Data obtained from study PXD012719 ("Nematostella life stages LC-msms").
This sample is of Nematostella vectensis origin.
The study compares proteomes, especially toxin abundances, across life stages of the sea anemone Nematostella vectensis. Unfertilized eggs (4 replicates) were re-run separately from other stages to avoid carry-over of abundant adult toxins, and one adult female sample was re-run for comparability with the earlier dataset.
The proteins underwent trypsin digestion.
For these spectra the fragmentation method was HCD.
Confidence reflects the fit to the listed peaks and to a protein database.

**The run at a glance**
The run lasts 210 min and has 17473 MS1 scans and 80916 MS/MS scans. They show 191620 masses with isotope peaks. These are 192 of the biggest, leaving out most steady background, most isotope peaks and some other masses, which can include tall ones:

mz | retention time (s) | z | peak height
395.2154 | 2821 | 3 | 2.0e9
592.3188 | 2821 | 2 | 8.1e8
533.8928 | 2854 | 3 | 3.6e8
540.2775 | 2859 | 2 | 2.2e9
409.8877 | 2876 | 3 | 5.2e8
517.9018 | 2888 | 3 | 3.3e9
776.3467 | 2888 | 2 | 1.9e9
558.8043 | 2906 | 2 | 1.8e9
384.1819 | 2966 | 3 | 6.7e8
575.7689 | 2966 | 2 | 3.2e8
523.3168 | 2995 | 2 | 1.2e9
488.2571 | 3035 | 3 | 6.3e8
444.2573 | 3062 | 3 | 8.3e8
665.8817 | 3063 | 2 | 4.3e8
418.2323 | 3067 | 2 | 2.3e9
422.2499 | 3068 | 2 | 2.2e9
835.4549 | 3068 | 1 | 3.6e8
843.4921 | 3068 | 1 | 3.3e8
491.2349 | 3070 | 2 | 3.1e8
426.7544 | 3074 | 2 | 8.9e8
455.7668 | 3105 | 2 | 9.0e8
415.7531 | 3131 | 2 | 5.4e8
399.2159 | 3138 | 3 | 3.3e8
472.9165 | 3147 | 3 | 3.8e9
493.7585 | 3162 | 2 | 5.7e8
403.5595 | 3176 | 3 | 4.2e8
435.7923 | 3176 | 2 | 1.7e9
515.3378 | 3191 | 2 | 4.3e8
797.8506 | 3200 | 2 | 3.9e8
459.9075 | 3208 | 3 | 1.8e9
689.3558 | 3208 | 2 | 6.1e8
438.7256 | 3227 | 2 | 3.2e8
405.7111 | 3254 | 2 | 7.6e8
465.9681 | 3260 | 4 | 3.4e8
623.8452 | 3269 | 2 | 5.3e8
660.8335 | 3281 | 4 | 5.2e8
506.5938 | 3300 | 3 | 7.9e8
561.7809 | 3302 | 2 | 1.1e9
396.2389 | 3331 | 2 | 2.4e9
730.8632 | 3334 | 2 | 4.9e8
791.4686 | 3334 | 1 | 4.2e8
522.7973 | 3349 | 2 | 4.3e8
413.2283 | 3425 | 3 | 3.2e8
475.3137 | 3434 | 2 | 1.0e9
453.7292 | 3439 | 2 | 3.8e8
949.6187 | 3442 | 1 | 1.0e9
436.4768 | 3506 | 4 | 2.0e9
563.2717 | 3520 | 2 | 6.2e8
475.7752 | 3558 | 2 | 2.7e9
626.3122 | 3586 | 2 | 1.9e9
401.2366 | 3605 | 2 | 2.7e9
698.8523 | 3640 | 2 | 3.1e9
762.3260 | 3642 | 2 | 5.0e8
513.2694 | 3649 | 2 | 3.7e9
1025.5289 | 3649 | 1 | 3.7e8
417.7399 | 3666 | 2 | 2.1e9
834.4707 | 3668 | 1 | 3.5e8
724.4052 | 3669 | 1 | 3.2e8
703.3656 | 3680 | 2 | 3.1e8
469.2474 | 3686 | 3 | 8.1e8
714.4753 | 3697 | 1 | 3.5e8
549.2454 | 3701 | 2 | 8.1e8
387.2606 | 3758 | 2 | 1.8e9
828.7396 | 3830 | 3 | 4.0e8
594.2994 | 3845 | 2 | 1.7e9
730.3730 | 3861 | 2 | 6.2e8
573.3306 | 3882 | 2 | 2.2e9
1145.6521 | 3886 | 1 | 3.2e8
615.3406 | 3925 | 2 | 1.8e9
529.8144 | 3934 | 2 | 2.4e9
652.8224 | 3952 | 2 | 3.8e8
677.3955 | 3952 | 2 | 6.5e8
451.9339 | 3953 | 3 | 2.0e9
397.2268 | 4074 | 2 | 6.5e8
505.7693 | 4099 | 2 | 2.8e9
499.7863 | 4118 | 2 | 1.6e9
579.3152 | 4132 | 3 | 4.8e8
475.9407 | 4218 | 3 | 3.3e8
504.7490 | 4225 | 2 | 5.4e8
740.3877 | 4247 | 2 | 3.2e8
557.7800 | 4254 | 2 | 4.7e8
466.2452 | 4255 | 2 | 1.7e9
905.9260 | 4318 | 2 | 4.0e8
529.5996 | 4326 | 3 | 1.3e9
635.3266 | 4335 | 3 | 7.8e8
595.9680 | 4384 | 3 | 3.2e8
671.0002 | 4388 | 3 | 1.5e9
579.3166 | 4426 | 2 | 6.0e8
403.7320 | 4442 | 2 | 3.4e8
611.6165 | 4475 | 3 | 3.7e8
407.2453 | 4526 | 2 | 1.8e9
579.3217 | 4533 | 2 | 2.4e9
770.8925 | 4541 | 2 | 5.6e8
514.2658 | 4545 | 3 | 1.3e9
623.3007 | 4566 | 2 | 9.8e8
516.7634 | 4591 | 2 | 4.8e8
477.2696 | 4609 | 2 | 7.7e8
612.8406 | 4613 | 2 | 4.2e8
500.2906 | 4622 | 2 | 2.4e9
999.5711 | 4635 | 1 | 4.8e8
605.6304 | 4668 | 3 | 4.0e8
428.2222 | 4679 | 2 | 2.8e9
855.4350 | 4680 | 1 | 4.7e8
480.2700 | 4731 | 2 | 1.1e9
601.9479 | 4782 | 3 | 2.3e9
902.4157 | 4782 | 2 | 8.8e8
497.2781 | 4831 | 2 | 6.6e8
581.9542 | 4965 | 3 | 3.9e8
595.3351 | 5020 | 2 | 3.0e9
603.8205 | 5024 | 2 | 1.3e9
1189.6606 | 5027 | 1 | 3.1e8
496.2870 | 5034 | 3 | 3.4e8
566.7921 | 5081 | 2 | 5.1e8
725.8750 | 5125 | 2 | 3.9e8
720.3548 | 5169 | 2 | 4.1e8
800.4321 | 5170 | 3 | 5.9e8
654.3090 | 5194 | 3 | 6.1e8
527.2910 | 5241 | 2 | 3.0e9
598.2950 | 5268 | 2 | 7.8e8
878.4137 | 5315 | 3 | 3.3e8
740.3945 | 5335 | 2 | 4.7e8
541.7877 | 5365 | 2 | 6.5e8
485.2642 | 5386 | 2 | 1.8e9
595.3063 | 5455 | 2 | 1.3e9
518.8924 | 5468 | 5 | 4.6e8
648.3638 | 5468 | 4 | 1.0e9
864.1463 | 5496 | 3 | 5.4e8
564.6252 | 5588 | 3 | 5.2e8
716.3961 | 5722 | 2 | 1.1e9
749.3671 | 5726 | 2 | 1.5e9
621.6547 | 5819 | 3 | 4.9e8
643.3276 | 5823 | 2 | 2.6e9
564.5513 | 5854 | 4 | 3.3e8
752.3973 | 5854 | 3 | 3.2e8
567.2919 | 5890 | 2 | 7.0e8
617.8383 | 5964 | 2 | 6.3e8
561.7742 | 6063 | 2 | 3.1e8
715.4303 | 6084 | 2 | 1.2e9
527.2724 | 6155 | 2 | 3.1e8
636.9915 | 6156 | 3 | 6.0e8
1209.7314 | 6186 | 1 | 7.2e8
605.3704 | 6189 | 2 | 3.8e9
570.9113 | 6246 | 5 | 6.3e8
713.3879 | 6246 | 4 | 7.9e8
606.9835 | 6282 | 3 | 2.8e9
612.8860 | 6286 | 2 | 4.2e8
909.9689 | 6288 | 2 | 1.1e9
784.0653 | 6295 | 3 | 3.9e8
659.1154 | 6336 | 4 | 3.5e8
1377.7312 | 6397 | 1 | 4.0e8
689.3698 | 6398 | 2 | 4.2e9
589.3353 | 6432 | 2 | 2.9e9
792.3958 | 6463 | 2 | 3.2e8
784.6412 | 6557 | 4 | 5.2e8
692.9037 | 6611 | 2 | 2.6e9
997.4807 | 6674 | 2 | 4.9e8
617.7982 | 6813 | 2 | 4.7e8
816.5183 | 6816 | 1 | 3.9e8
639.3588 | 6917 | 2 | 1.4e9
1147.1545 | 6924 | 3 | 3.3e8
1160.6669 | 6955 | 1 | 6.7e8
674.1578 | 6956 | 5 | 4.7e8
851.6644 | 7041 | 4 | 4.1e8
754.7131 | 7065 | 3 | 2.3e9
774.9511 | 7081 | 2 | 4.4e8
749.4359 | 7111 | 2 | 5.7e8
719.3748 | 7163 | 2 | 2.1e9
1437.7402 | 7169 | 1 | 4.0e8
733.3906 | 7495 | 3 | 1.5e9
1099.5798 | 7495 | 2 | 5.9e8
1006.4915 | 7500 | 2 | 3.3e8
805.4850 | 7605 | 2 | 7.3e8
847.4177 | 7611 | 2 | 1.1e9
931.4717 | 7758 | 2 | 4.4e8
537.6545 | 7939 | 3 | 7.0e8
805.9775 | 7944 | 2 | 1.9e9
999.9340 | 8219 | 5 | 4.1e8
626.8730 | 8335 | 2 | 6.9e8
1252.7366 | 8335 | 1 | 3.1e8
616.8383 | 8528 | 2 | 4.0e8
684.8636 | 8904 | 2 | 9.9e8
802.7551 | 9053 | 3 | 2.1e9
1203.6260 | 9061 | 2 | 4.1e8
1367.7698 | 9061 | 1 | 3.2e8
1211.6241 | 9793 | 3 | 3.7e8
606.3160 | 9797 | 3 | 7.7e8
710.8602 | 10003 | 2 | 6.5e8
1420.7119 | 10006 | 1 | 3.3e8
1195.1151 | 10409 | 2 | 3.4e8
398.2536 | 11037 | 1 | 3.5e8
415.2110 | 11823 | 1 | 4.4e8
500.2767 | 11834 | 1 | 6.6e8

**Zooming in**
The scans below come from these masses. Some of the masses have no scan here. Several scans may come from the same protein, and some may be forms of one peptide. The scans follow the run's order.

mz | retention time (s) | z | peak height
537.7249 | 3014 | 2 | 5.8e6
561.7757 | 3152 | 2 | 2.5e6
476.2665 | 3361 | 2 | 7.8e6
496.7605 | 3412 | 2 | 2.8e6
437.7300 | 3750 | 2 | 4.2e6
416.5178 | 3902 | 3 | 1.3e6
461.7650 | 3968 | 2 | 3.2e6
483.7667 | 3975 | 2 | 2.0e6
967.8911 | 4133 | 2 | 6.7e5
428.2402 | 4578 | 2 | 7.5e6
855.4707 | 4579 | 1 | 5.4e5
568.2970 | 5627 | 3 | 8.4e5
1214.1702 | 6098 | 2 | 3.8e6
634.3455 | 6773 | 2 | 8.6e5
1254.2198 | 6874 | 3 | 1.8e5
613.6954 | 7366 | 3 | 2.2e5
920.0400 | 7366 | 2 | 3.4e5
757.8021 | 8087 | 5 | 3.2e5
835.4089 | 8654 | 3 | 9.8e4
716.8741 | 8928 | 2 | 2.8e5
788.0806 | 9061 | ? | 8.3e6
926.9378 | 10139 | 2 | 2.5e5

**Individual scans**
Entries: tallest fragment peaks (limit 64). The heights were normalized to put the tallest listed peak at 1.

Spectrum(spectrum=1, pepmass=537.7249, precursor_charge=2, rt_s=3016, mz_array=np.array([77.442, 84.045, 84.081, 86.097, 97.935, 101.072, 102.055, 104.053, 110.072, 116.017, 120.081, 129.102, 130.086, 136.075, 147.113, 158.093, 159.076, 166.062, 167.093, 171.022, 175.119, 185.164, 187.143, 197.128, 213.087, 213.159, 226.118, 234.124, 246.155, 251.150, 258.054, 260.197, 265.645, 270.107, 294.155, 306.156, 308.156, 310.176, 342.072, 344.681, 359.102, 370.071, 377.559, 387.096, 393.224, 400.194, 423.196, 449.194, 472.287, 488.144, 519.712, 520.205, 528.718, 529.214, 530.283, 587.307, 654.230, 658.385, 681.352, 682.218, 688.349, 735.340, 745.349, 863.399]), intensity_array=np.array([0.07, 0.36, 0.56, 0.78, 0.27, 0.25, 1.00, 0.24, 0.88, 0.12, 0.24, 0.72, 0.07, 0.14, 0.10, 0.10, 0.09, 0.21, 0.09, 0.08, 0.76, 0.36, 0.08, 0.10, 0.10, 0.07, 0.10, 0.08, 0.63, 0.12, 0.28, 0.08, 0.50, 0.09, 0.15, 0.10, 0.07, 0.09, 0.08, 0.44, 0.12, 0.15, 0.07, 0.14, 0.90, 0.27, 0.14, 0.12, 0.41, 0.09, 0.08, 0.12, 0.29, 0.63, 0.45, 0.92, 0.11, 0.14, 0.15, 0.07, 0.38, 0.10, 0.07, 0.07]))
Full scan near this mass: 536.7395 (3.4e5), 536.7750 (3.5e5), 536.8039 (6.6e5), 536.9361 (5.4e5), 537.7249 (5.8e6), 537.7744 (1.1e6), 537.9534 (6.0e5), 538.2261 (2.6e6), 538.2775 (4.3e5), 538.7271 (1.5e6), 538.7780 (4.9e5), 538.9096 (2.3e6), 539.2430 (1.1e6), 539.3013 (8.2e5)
Hits:
  C[+57.0215]N[-17.0265]ETGHFAR: medium
Source protein: RNA helicase (NEMVEDRAFT_v1g782, A7T8H9), if the peptide is right
What each peak is: immonium E-H2O = 84.05 | immonium E = 102.06 | immonium H = 110.07 | immonium F = 120.08 | y1-NH3 = 158.09 | internal-TG = 159.08 | y1 = 175.12 | y2 = 246.16 | b2 = 258.05 | y4++ = 265.65 | y5++ = 294.16 | y6++ = 344.68 | a3 = 359.10 | b3-NH3 = 370.07 | b3 = 387.10 | y3 = 393.22 | y7-H2O++ = 400.19 | y8-NH3++ = 449.19 | b4 = 488.14 | prec-H2O++ = 528.72 | prec-NH3++ = 529.21 | y4 = 530.28 | y5 = 587.31 | a6 = 654.23 | b6 = 682.22 | y6 = 688.35

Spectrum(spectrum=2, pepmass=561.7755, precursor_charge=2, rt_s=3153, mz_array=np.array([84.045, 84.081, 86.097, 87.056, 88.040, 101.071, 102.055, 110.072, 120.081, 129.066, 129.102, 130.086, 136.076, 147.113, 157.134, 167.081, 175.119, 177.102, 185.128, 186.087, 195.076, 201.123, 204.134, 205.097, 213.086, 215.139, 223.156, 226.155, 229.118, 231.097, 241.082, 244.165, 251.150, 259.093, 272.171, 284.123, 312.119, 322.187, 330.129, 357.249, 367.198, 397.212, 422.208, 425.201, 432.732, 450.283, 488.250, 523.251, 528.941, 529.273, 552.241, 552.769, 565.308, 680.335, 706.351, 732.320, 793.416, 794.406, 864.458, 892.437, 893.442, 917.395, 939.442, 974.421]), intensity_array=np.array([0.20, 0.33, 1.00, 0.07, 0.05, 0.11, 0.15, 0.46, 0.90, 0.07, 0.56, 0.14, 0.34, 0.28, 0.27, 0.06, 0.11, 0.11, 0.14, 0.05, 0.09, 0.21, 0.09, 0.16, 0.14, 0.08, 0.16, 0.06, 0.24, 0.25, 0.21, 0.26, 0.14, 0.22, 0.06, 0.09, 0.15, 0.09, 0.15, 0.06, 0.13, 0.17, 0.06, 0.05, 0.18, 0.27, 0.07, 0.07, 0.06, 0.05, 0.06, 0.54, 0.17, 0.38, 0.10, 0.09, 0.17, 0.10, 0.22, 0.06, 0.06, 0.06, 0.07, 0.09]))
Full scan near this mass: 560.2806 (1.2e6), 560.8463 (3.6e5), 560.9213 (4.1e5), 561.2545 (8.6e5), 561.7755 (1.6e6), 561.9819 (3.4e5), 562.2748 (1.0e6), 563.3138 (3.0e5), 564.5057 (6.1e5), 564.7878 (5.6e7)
Hits:
  EEALDDFRK: high
Source protein: RNA helicase (NEMVEDRAFT_v1g782, A7T8H9)
What each peak is: immonium E-H2O = 84.05 | immonium K-NH3 = 84.08 | immonium L/I = 86.10 | immonium D = 88.04 | a1 = 102.06 | immonium F = 120.08 | y1-H2O = 129.10 | y1-NH3 = 130.09 | y1 = 147.11 | internal-AL-CO = 157.13 | internal-AL = 185.13 | internal-LD-CO = 201.12 | internal-LD = 229.12 | a2 = 231.10 | b2-H2O = 241.08 | b2 = 259.09 | b3-H2O = 312.12 | b3 = 330.13 | y6++ = 397.21 | b4-H2O = 425.20 | y7++ = 432.73 | y3 = 450.28 | y8-H2O++ = 488.25 | prec-H2O++ = 552.77 | y4 = 565.31 | y5 = 680.34 | y6 = 793.42 | y7 = 864.46

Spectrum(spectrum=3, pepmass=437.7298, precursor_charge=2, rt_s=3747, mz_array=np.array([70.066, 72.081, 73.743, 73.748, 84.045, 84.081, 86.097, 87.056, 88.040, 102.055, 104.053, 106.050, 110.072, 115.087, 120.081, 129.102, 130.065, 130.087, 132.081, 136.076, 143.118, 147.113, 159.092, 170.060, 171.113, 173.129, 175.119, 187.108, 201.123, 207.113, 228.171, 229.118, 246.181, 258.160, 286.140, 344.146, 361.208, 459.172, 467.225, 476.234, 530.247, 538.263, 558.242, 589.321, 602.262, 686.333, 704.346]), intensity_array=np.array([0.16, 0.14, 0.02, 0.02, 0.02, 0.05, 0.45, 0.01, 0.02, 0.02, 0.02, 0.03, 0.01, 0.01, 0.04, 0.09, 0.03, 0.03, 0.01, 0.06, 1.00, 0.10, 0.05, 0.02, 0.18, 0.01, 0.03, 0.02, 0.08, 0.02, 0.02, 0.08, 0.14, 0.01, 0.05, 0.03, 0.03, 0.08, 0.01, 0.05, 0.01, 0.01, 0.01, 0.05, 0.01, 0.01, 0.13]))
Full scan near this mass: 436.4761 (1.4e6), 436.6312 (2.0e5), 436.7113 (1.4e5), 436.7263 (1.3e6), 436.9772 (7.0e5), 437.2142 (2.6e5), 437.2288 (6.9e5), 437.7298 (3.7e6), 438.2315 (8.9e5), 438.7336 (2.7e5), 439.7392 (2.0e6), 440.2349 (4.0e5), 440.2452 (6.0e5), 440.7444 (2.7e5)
Hits:
  GLDIDDVK: high
Source protein: RNA helicase (NEMVEDRAFT_v1g782, A7T8H9)
What each peak is: immonium V = 72.08 | immonium K-NH3 = 84.08 | immonium L/I = 86.10 | immonium D = 88.04 | y1-H2O = 129.10 | y1-NH3 = 130.09 | a2 = 143.12 | y1 = 147.11 | b2 = 171.11 | internal-LD-CO = 201.12 | y2-H2O = 228.17 | internal-LD = 229.12 | y2 = 246.18 | b3 = 286.14 | internal-DID = 344.15 | y3 = 361.21 | internal-DIDD = 459.17 | y4 = 476.23 | y5 = 589.32 | y6-H2O = 686.33 | y6 = 704.35

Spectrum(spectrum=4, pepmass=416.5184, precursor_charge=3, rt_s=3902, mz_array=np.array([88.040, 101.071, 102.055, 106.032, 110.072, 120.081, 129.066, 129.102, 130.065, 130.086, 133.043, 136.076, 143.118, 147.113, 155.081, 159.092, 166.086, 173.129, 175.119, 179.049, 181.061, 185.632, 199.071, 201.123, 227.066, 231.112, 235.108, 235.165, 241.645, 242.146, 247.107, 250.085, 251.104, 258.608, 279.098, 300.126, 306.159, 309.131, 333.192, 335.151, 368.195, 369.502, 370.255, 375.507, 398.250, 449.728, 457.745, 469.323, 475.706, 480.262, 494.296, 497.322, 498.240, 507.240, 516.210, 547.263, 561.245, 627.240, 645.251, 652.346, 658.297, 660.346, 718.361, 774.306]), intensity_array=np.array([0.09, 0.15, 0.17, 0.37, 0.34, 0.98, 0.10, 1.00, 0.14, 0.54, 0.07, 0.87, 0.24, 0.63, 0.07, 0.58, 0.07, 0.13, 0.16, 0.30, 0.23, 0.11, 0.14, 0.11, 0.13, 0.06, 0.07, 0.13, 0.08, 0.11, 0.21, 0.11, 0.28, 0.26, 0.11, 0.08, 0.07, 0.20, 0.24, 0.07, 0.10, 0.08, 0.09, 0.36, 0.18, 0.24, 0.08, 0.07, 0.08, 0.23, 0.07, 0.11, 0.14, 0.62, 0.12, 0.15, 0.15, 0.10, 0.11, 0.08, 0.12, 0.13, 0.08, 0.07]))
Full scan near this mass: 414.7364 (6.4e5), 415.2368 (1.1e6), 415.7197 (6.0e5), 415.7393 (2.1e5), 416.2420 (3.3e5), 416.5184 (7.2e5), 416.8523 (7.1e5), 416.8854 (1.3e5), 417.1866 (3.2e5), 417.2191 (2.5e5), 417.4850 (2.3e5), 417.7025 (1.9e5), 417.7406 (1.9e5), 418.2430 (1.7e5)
Hits:
  SAGNEGTEPEEK: low
Source protein: EF-hand domain-containing protein (NEMVEDRAFT_v1g245456, A7SI90), if the peptide is right
What each peak is: immonium E = 102.06 | y1-H2O = 129.10 | y1-NH3 = 130.09 | y1 = 147.11 | b6 = 516.21

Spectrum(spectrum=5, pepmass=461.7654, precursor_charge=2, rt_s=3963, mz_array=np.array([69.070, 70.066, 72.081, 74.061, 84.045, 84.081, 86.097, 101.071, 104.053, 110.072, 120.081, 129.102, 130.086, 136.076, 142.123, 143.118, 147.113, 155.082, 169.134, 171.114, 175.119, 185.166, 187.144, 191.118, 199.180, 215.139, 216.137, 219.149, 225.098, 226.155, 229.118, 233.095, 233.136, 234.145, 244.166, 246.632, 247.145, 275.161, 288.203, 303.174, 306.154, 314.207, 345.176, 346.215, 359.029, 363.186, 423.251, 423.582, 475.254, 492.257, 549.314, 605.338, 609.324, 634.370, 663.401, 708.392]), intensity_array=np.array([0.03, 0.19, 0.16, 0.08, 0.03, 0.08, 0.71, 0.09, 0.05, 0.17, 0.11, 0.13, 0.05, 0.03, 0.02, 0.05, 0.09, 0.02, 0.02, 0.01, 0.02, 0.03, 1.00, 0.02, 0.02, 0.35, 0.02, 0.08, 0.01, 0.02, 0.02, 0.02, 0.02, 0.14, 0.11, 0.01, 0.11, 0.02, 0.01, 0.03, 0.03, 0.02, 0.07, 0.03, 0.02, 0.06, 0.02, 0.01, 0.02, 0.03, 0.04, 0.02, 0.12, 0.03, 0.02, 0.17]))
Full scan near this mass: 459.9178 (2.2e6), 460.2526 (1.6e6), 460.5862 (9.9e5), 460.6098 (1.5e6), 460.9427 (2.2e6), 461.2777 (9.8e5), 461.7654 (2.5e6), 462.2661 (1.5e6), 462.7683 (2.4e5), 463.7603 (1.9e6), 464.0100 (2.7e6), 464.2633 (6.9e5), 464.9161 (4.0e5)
Hits:
  TLVFVESK: high
Source protein: RNA helicase (NEMVEDRAFT_v1g782, A7T8H9)
What each peak is: immonium V = 72.08 | a1 = 74.06 | immonium E-H2O = 84.05 | immonium K-NH3 = 84.08 | immonium L/I = 86.10 | immonium F = 120.08 | y1-H2O = 129.10 | y1-NH3 = 130.09 | y1 = 147.11 | a2 = 187.14 | b2 = 215.14 | y2-H2O = 216.14 | internal-VF-CO = 219.15 | internal-VE = 229.12 | y2 = 234.15 | internal-VF = 247.15 | b3 = 314.21 | y3-H2O = 345.18 | internal-VFV = 346.22 | y3 = 363.19 | internal-VFVE = 475.25 | y5 = 609.32 | y6 = 708.39

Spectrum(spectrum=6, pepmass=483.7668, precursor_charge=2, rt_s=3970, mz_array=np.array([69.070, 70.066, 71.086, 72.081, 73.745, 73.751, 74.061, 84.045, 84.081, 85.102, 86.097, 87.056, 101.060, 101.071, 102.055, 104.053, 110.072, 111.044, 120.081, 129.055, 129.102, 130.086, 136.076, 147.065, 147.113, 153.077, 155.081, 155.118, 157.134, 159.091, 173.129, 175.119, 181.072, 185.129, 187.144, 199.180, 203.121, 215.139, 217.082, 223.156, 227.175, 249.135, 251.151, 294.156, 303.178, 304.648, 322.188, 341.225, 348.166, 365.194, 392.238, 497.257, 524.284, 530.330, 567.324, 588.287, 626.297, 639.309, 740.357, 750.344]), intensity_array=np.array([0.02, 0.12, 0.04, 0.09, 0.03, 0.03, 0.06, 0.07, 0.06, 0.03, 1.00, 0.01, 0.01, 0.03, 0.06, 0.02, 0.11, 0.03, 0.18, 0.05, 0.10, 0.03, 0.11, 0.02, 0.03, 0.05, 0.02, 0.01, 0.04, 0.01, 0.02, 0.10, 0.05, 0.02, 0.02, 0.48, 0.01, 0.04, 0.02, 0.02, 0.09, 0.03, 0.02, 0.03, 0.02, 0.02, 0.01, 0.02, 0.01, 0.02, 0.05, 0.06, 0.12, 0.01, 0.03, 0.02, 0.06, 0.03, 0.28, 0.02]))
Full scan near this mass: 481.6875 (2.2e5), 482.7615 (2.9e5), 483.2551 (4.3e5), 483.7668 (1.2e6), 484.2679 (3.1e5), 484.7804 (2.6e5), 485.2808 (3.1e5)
Hits: none found

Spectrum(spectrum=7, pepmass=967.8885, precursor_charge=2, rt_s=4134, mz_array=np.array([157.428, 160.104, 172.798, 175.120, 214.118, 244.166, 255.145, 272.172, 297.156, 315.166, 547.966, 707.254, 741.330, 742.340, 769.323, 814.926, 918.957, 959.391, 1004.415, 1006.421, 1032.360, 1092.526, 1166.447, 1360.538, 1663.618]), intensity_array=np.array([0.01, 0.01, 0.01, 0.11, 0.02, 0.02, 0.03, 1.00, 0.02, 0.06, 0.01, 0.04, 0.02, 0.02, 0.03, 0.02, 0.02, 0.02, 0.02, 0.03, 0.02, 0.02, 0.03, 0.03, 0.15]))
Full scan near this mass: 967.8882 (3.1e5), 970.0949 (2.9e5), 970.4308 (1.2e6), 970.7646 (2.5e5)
Hits: no peptide assigned

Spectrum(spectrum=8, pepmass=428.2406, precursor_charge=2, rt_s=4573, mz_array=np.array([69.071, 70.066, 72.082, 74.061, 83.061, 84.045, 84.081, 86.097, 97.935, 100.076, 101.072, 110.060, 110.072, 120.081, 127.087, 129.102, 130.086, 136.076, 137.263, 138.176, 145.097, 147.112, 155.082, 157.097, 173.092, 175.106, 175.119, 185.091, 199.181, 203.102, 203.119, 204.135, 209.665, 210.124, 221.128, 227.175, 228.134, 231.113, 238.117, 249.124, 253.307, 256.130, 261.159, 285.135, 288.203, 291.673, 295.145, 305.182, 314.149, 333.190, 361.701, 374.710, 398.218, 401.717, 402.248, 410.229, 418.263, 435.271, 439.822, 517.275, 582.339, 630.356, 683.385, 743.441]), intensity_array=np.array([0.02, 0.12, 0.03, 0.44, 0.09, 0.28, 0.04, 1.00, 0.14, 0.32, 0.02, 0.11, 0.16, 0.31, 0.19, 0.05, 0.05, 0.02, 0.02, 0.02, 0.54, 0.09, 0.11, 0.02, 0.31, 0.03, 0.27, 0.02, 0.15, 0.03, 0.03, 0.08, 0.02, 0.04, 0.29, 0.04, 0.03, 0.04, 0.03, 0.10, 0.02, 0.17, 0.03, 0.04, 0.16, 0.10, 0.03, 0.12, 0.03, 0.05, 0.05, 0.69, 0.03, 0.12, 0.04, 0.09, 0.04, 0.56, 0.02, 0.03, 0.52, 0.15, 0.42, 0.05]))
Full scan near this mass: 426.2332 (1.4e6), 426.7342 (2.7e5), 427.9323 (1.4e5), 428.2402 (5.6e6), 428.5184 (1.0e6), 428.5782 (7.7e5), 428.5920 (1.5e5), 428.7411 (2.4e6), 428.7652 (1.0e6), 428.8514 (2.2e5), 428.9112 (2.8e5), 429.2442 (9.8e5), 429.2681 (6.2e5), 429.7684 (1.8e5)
Hits:
  ATTFFLR: high
Source protein: RNA helicase (NEMVEDRAFT_v1g782, A7T8H9)
What each peak is: immonium T = 74.06 | immonium L/I = 86.10 | immonium F = 120.08 | a2 = 145.10 | b2-H2O = 155.08 | b2 = 173.09 | internal-TT-CO = 175.11 | y1 = 175.12 | internal-TT-H2O = 185.09 | internal-TT = 203.10 | internal-TF-CO = 221.13 | internal-TF-H2O = 231.11 | internal-TF = 249.12 | b3-H2O = 256.13 | internal-FL = 261.16 | y2 = 288.20 | y4++ = 291.67 | internal-FF = 295.15 | y5-H2O++ = 333.19 | y3 = 435.27 | y4 = 582.34 | y5 = 683.39

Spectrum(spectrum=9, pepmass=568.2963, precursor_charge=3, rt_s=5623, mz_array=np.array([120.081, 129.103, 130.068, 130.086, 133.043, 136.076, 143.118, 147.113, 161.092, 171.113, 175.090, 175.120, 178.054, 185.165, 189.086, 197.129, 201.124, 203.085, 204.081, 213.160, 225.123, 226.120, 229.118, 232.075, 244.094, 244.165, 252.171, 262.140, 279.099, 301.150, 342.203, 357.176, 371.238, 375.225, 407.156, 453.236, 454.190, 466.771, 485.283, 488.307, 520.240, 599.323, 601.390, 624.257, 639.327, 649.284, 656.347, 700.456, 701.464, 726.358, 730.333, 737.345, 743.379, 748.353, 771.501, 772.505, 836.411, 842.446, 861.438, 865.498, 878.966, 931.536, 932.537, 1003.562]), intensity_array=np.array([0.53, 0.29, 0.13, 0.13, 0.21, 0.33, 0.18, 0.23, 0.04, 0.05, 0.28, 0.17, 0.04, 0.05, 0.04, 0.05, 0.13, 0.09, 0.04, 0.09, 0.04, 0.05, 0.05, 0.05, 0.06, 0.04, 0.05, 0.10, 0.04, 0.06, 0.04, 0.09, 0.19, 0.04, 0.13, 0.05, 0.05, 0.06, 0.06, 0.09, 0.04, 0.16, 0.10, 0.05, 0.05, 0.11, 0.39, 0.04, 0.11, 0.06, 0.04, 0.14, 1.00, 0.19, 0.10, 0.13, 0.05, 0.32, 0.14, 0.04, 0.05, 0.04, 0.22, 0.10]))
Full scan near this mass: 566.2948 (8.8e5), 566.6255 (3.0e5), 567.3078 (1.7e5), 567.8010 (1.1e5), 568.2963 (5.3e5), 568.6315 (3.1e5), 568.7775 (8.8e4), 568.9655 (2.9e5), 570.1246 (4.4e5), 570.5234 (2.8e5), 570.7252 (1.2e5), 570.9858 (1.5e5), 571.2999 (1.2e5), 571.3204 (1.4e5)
Hits:
  YDQIEVLVSGNNPVR: high
Source protein: RNA helicase (NEMVEDRAFT_v1g782, A7T8H9)
What each peak is: immonium Y = 136.08 | y1 = 175.12 | internal-VL-CO = 185.17 | internal-PV = 197.13 | internal-EV-CO = 201.12 | internal-VL = 213.16 | internal-EV = 229.12 | internal-DQ = 244.09 | b2 = 279.10 | internal-IEV = 342.20 | internal-DQI = 357.18 | y3 = 371.24 | b3 = 407.16 | y4 = 485.28 | b4 = 520.24 | y5 = 599.32 | y6-NH3 = 639.33 | b5 = 649.28 | y6 = 656.35 | y7-NH3 = 726.36 | b6-H2O = 730.33 | y7 = 743.38 | b6 = 748.35 | y8 = 842.45 | b7 = 861.44

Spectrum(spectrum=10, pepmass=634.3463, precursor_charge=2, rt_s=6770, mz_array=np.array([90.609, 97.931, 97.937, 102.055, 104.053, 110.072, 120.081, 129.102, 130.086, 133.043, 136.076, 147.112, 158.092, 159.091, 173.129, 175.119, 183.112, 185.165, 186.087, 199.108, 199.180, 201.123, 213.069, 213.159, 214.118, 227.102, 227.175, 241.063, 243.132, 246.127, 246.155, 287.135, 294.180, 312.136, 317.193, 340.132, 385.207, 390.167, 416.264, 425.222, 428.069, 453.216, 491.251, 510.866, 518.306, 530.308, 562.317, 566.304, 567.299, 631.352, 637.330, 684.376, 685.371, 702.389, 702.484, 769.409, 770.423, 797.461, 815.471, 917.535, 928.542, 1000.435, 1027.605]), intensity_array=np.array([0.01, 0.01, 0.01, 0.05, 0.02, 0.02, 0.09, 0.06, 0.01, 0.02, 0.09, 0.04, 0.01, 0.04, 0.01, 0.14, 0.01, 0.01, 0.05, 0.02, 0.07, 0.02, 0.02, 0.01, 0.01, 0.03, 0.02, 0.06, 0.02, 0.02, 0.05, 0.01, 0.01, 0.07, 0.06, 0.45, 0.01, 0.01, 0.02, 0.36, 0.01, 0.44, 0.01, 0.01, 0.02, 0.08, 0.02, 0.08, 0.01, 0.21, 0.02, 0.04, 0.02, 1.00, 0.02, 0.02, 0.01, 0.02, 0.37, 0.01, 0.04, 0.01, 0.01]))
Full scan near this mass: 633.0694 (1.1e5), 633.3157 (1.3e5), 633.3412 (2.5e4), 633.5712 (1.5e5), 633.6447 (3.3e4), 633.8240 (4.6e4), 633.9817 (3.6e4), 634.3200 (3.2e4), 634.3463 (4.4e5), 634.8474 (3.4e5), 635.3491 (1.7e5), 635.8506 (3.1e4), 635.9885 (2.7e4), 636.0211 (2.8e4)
Hits:
  C[+39.9949]PVLIATNVAAR: medium
Source protein: RNA helicase (NEMVEDRAFT_v1g782, A7T8H9), if the peptide is right
What each peak is: y1-NH3 = 158.09 | y1 = 175.12 | internal-VL-CO = 185.17 | internal-LI-CO = 199.18 | a2 = 213.07 | internal-VL = 213.16 | internal-NV = 214.12 | internal-LI = 227.18 | b2 = 241.06 | y2 = 246.16 | internal-ATN = 287.14 | a3 = 312.14 | y3 = 317.19 | b3 = 340.13 | y4 = 416.26 | a4 = 425.22 | b4 = 453.22 | y5 = 530.31 | b5 = 566.30 | y6 = 631.35 | b6 = 637.33 | y7-H2O = 684.38 | y7-NH3 = 685.37 | y7 = 702.39 | y8-H2O = 797.46 | y8 = 815.47

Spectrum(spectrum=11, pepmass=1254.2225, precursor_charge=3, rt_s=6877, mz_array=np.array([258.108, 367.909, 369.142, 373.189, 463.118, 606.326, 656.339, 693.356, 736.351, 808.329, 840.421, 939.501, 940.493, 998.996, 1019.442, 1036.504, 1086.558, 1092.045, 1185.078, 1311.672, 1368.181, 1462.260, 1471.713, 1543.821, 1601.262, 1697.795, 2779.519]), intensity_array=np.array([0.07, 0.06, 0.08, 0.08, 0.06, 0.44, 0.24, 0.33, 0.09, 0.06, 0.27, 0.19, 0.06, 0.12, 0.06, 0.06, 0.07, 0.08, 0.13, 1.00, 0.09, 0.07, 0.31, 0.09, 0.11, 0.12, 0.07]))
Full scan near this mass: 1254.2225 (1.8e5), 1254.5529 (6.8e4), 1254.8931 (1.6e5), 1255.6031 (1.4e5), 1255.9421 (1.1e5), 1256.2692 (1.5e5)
Hits:
  VDDDDDEEEQITKEQEEQLC[+57.0215]PQFVFSPQFSK picked at isotope +1: low
Source protein: Proteasome assembly chaperone 1 (psmg1, A7RV13), if the peptide is right
What each peak is: internal-EQ = 258.11 | internal-PQF = 373.19 | y5 = 606.33 | y11++ = 656.34 | y6 = 693.36 | y12++ = 736.35 | y7 = 840.42 | y8 = 939.50 | y9 = 1086.56 | y11 = 1311.67 | y12 = 1471.71

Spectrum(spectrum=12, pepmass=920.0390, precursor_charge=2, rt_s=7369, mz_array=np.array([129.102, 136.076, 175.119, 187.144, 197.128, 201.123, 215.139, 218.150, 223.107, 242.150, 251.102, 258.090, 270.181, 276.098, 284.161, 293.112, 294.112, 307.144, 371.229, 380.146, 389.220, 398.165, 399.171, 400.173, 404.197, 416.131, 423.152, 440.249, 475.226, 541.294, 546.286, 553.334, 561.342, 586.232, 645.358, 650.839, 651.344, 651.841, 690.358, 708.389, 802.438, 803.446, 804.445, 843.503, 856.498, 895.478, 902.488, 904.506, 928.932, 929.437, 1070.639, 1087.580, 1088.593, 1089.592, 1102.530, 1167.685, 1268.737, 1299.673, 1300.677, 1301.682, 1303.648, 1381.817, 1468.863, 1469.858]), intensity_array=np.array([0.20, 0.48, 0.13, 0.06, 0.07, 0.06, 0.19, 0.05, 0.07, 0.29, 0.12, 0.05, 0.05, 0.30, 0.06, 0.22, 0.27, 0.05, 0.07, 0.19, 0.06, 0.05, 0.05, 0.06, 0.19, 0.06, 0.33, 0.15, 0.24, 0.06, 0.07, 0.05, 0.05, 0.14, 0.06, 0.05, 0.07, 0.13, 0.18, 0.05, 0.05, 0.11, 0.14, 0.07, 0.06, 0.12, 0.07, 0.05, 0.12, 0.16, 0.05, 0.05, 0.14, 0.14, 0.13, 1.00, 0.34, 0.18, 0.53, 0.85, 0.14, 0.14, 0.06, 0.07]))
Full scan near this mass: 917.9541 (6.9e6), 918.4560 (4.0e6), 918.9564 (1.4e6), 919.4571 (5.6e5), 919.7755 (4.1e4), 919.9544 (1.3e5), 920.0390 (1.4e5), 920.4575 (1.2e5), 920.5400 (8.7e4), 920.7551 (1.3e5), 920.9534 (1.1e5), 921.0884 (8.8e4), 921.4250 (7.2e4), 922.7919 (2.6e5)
Hits:
  GVITSLTPQVLNTVLQR: high
Source protein: Constitutive coactivator of PPAR-gamma-like protein 1 homolog (NEMVEDRAFT_v1g240506, A7RT77)
What each peak is: a2 = 129.10 | y1 = 175.12 | b3 = 270.18 | b4 = 371.23 | b5-H2O = 440.25 | b6-H2O = 553.33 | y7 = 843.50 | y9 = 1070.64 | y10 = 1167.69 | y11 = 1268.74 | y12 = 1381.82 | y13 = 1468.86 | y13 isotope = 1469.86

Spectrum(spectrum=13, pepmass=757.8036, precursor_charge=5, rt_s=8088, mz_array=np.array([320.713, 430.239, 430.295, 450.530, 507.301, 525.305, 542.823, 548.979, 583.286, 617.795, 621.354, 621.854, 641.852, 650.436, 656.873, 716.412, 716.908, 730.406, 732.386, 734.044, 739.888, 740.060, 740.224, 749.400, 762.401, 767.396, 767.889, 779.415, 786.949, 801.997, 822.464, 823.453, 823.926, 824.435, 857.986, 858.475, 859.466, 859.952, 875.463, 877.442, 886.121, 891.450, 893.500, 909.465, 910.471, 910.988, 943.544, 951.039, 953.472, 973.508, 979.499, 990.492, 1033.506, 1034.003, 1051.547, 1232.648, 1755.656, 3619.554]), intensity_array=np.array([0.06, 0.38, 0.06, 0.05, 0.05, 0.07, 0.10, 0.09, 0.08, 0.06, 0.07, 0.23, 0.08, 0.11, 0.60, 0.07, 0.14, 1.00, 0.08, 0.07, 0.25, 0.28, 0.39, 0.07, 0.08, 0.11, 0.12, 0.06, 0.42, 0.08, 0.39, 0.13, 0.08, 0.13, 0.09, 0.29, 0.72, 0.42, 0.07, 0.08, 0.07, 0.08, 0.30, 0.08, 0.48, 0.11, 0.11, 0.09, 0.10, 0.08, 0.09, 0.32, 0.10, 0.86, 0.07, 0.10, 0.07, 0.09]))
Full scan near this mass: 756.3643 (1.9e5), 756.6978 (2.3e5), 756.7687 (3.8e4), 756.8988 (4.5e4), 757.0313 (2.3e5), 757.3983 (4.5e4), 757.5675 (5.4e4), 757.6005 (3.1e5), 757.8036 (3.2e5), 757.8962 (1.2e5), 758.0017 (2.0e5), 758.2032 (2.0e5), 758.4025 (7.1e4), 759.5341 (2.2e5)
Hits:
  GRPIILPHELDAFLAAALSPHISTEC[+57.0215]NPSNLMGLK picked at isotope +2: fairly high
Source protein: Constitutive coactivator of PPAR-gamma-like protein 1 homolog (NEMVEDRAFT_v1g240506, A7RT77)
What each peak is: y8++ = 430.24 | b9++ = 507.30 | b11++ = 621.35 | b11++ isotope = 621.85 | b6 = 650.44 | b12++ = 656.87 | b13++ = 730.41 | b14++ = 786.95 | b15++ = 822.46 | b16++ = 857.99 | y8 = 859.47 | b17++ = 893.50 | y9 = 973.51 | y18-H2O++ = 990.49

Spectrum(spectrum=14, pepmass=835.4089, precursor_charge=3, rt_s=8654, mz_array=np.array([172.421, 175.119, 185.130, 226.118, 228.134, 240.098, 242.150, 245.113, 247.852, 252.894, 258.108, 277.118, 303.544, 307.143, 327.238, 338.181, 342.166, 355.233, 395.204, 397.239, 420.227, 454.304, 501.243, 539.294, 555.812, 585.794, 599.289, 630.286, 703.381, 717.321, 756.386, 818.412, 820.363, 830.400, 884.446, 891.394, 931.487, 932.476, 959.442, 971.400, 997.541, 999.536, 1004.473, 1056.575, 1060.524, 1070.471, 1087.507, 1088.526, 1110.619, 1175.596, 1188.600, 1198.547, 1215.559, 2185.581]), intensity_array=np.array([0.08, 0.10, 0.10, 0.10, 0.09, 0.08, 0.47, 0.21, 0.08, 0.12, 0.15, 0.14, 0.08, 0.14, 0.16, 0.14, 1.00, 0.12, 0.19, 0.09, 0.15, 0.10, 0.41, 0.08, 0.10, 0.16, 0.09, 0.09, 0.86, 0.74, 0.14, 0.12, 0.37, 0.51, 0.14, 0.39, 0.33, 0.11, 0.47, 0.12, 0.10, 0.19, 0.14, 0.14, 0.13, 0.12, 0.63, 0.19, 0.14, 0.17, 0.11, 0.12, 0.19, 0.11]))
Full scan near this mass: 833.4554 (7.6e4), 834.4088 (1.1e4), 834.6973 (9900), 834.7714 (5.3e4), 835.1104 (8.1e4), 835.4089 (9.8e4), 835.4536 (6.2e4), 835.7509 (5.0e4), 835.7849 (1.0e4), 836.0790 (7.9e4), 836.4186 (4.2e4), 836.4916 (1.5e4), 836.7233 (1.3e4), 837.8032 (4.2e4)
Hits:
  ALGLVGQSFC[+57.0215]AALQQELSEYYR picked at isotope +1: medium
  ALGLVGQ[+0.9840]SFC[+57.0215]AALQQELSEYYR: very low
Source protein: Uncharacterized protein (NEMVEDRAFT_v1g129046, A7SRN9)
What each peak is (best match): y1 = 175.12 | b2 = 185.13 | b3 = 242.15 | a4 = 327.24 | y2 = 338.18 | b4 = 355.23 | b5 = 454.30 | y3 = 501.24 | y9-H2O++ = 599.29 | y4 = 630.29 | y5 = 717.32 | y6 = 830.40 | y7 = 959.44 | y8-NH3 = 1070.47 | y8 = 1087.51 | b12 = 1175.60 | y9-NH3 = 1198.55 | y9 = 1215.56

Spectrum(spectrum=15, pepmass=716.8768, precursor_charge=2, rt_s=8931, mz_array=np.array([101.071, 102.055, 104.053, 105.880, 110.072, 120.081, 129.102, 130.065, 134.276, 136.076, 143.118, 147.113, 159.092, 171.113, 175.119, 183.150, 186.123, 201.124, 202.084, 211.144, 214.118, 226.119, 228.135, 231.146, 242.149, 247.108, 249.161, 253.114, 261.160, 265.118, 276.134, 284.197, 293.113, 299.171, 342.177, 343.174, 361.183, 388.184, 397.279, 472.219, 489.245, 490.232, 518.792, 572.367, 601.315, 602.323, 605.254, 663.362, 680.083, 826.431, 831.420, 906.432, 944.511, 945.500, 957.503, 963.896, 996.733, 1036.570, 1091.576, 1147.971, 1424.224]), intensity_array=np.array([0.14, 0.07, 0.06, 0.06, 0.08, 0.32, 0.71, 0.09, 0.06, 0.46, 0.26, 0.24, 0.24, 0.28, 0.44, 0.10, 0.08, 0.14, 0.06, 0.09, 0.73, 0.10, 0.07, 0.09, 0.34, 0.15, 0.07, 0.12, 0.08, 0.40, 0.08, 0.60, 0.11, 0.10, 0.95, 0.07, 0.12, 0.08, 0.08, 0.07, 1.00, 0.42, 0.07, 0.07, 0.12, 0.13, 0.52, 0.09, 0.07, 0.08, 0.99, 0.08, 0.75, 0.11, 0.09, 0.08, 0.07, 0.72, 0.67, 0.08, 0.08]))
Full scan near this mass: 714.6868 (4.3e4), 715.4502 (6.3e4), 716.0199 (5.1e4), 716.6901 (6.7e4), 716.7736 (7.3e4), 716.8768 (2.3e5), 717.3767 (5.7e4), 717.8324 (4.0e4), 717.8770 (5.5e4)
Hits:
  [+43.0058]-GLQFLILDEADR: fairly high
Source protein: RNA helicase (NEMVEDRAFT_v1g782, A7T8H9)
What each peak is: immonium Q = 101.07 | immonium E = 102.06 | immonium F = 120.08 | y1 = 175.12 | a2 = 186.12 | b2 = 214.12 | internal-LQ = 242.15 | internal-FL = 261.16 | internal-QF = 276.13 | b3 = 342.18 | y3-H2O = 343.17 | y3 = 361.18 | b4-NH3 = 472.22 | b4 = 489.25 | y10-H2O++ = 601.32 | b5 = 602.32 | y5 = 605.25 | y7 = 831.42 | y8 = 944.51 | y9 = 1091.58

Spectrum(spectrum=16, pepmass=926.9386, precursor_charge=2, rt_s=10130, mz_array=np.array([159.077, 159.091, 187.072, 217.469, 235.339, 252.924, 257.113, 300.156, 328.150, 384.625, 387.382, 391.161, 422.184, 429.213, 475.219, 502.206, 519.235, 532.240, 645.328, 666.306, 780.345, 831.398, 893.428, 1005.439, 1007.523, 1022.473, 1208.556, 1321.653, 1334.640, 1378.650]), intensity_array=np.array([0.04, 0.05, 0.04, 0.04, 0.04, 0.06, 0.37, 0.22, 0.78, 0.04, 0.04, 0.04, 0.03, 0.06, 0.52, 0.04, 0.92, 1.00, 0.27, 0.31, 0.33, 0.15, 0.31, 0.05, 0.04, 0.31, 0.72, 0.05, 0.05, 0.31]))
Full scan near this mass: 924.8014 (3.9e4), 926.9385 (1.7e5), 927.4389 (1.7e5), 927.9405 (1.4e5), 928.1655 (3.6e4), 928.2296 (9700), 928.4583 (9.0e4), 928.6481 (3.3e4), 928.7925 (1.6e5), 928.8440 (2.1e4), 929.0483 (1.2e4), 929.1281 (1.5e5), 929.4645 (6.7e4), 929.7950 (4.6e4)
Hits:
  [+42.0106]-VDAFGLWELNFPC[+57.0215]SR: high
Source protein: Proteasome assembly chaperone 1 (psmg1, A7RV13)
What each peak is: internal-DA-CO = 159.08 | immonium W = 159.09 | internal-DA = 187.07 | b2 = 257.11 | a3 = 300.16 | b3 = 328.15 | internal-DAFG = 391.16 | y3 = 422.18 | internal-LWE = 429.21 | b4 = 475.22 | y4-NH3 = 502.21 | y4 = 519.24 | b5 = 532.24 | b6 = 645.33 | y5 = 666.31 | y6 = 780.35 | b7 = 831.40 | y7 = 893.43 | y8-NH3 = 1005.44 | y8 = 1022.47 | y9 = 1208.56 | b11 = 1334.64 | y11 = 1378.65

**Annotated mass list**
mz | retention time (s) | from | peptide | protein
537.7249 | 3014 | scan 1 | C[+57.0215]N[-17.0265]ETGHFAR (uncertain) | RNA helicase (A7T8H9), if the peptide is right
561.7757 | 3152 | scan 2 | EEALDDFRK | RNA helicase (A7T8H9)
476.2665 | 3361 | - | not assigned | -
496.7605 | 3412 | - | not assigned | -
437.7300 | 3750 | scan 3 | GLDIDDVK | RNA helicase (A7T8H9)
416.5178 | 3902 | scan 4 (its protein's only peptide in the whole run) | SAGNEGTEPEEK (only a guess) | EF-hand domain-containing protein (A7SI90), if the peptide is right (rests on one peptide)
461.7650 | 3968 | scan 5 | TLVFVESK | RNA helicase (A7T8H9)
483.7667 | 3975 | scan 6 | not assigned | -
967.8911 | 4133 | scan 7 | not assigned | -
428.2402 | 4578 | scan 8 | ATTFFLR | RNA helicase (A7T8H9)
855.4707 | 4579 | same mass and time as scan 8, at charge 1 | ATTFFLR | RNA helicase (A7T8H9)
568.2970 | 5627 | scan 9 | YDQIEVLVSGNNPVR | RNA helicase (A7T8H9)
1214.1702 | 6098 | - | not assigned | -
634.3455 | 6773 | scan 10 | C[+39.9949]PVLIATNVAAR (uncertain) | RNA helicase (A7T8H9), if the peptide is right
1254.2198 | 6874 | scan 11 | VDDDDDEEEQITKEQEEQLC[+57.0215]PQFVFSPQFSK picked at isotope +1 (uncertain) | psmg1, if the peptide is right
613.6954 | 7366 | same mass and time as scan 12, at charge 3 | GVITSLTPQVLNTVLQR | Constitutive coactivator of PPAR-gamma-like protein 1 homolog (A7RT77)
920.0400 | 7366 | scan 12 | GVITSLTPQVLNTVLQR | Constitutive coactivator of PPAR-gamma-like protein 1 homolog (A7RT77)
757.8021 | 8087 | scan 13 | GRPIILPHELDAFLAAALSPHISTEC[+57.0215]NPSNLMGLK picked at isotope +2 | Constitutive coactivator of PPAR-gamma-like protein 1 homolog (A7RT77)
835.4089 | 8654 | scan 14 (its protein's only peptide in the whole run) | ALGLVGQSFC[+57.0215]AALQQELSEYYR picked at isotope +1 (uncertain) | Uncharacterized protein (A7SRN9) (rests on one peptide)
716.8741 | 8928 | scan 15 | [+43.0058]-GLQFLILDEADR | RNA helicase (A7T8H9)
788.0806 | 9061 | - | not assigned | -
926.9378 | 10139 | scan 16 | [+42.0106]-VDAFGLWELNFPC[+57.0215]SR | psmg1

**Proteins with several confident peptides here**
- Scans 2, 3, 5, 8, 9 and 15: 6 peptides of RNA helicase (NEMVEDRAFT_v1g782, A7T8H9). These scans cover residues 205-219, 370-381, 471-478, 508-516, 531-538 and 568-574 of its 624 residues. Scans 1 and 10 may belong here too.
- Scans 12 and 13: 2 peptides of Constitutive coactivator of PPAR-gamma-like protein 1 homolog (NEMVEDRAFT_v1g240506, A7RT77). These scans cover residues 503-519 and 676-710 of its 1089 residues.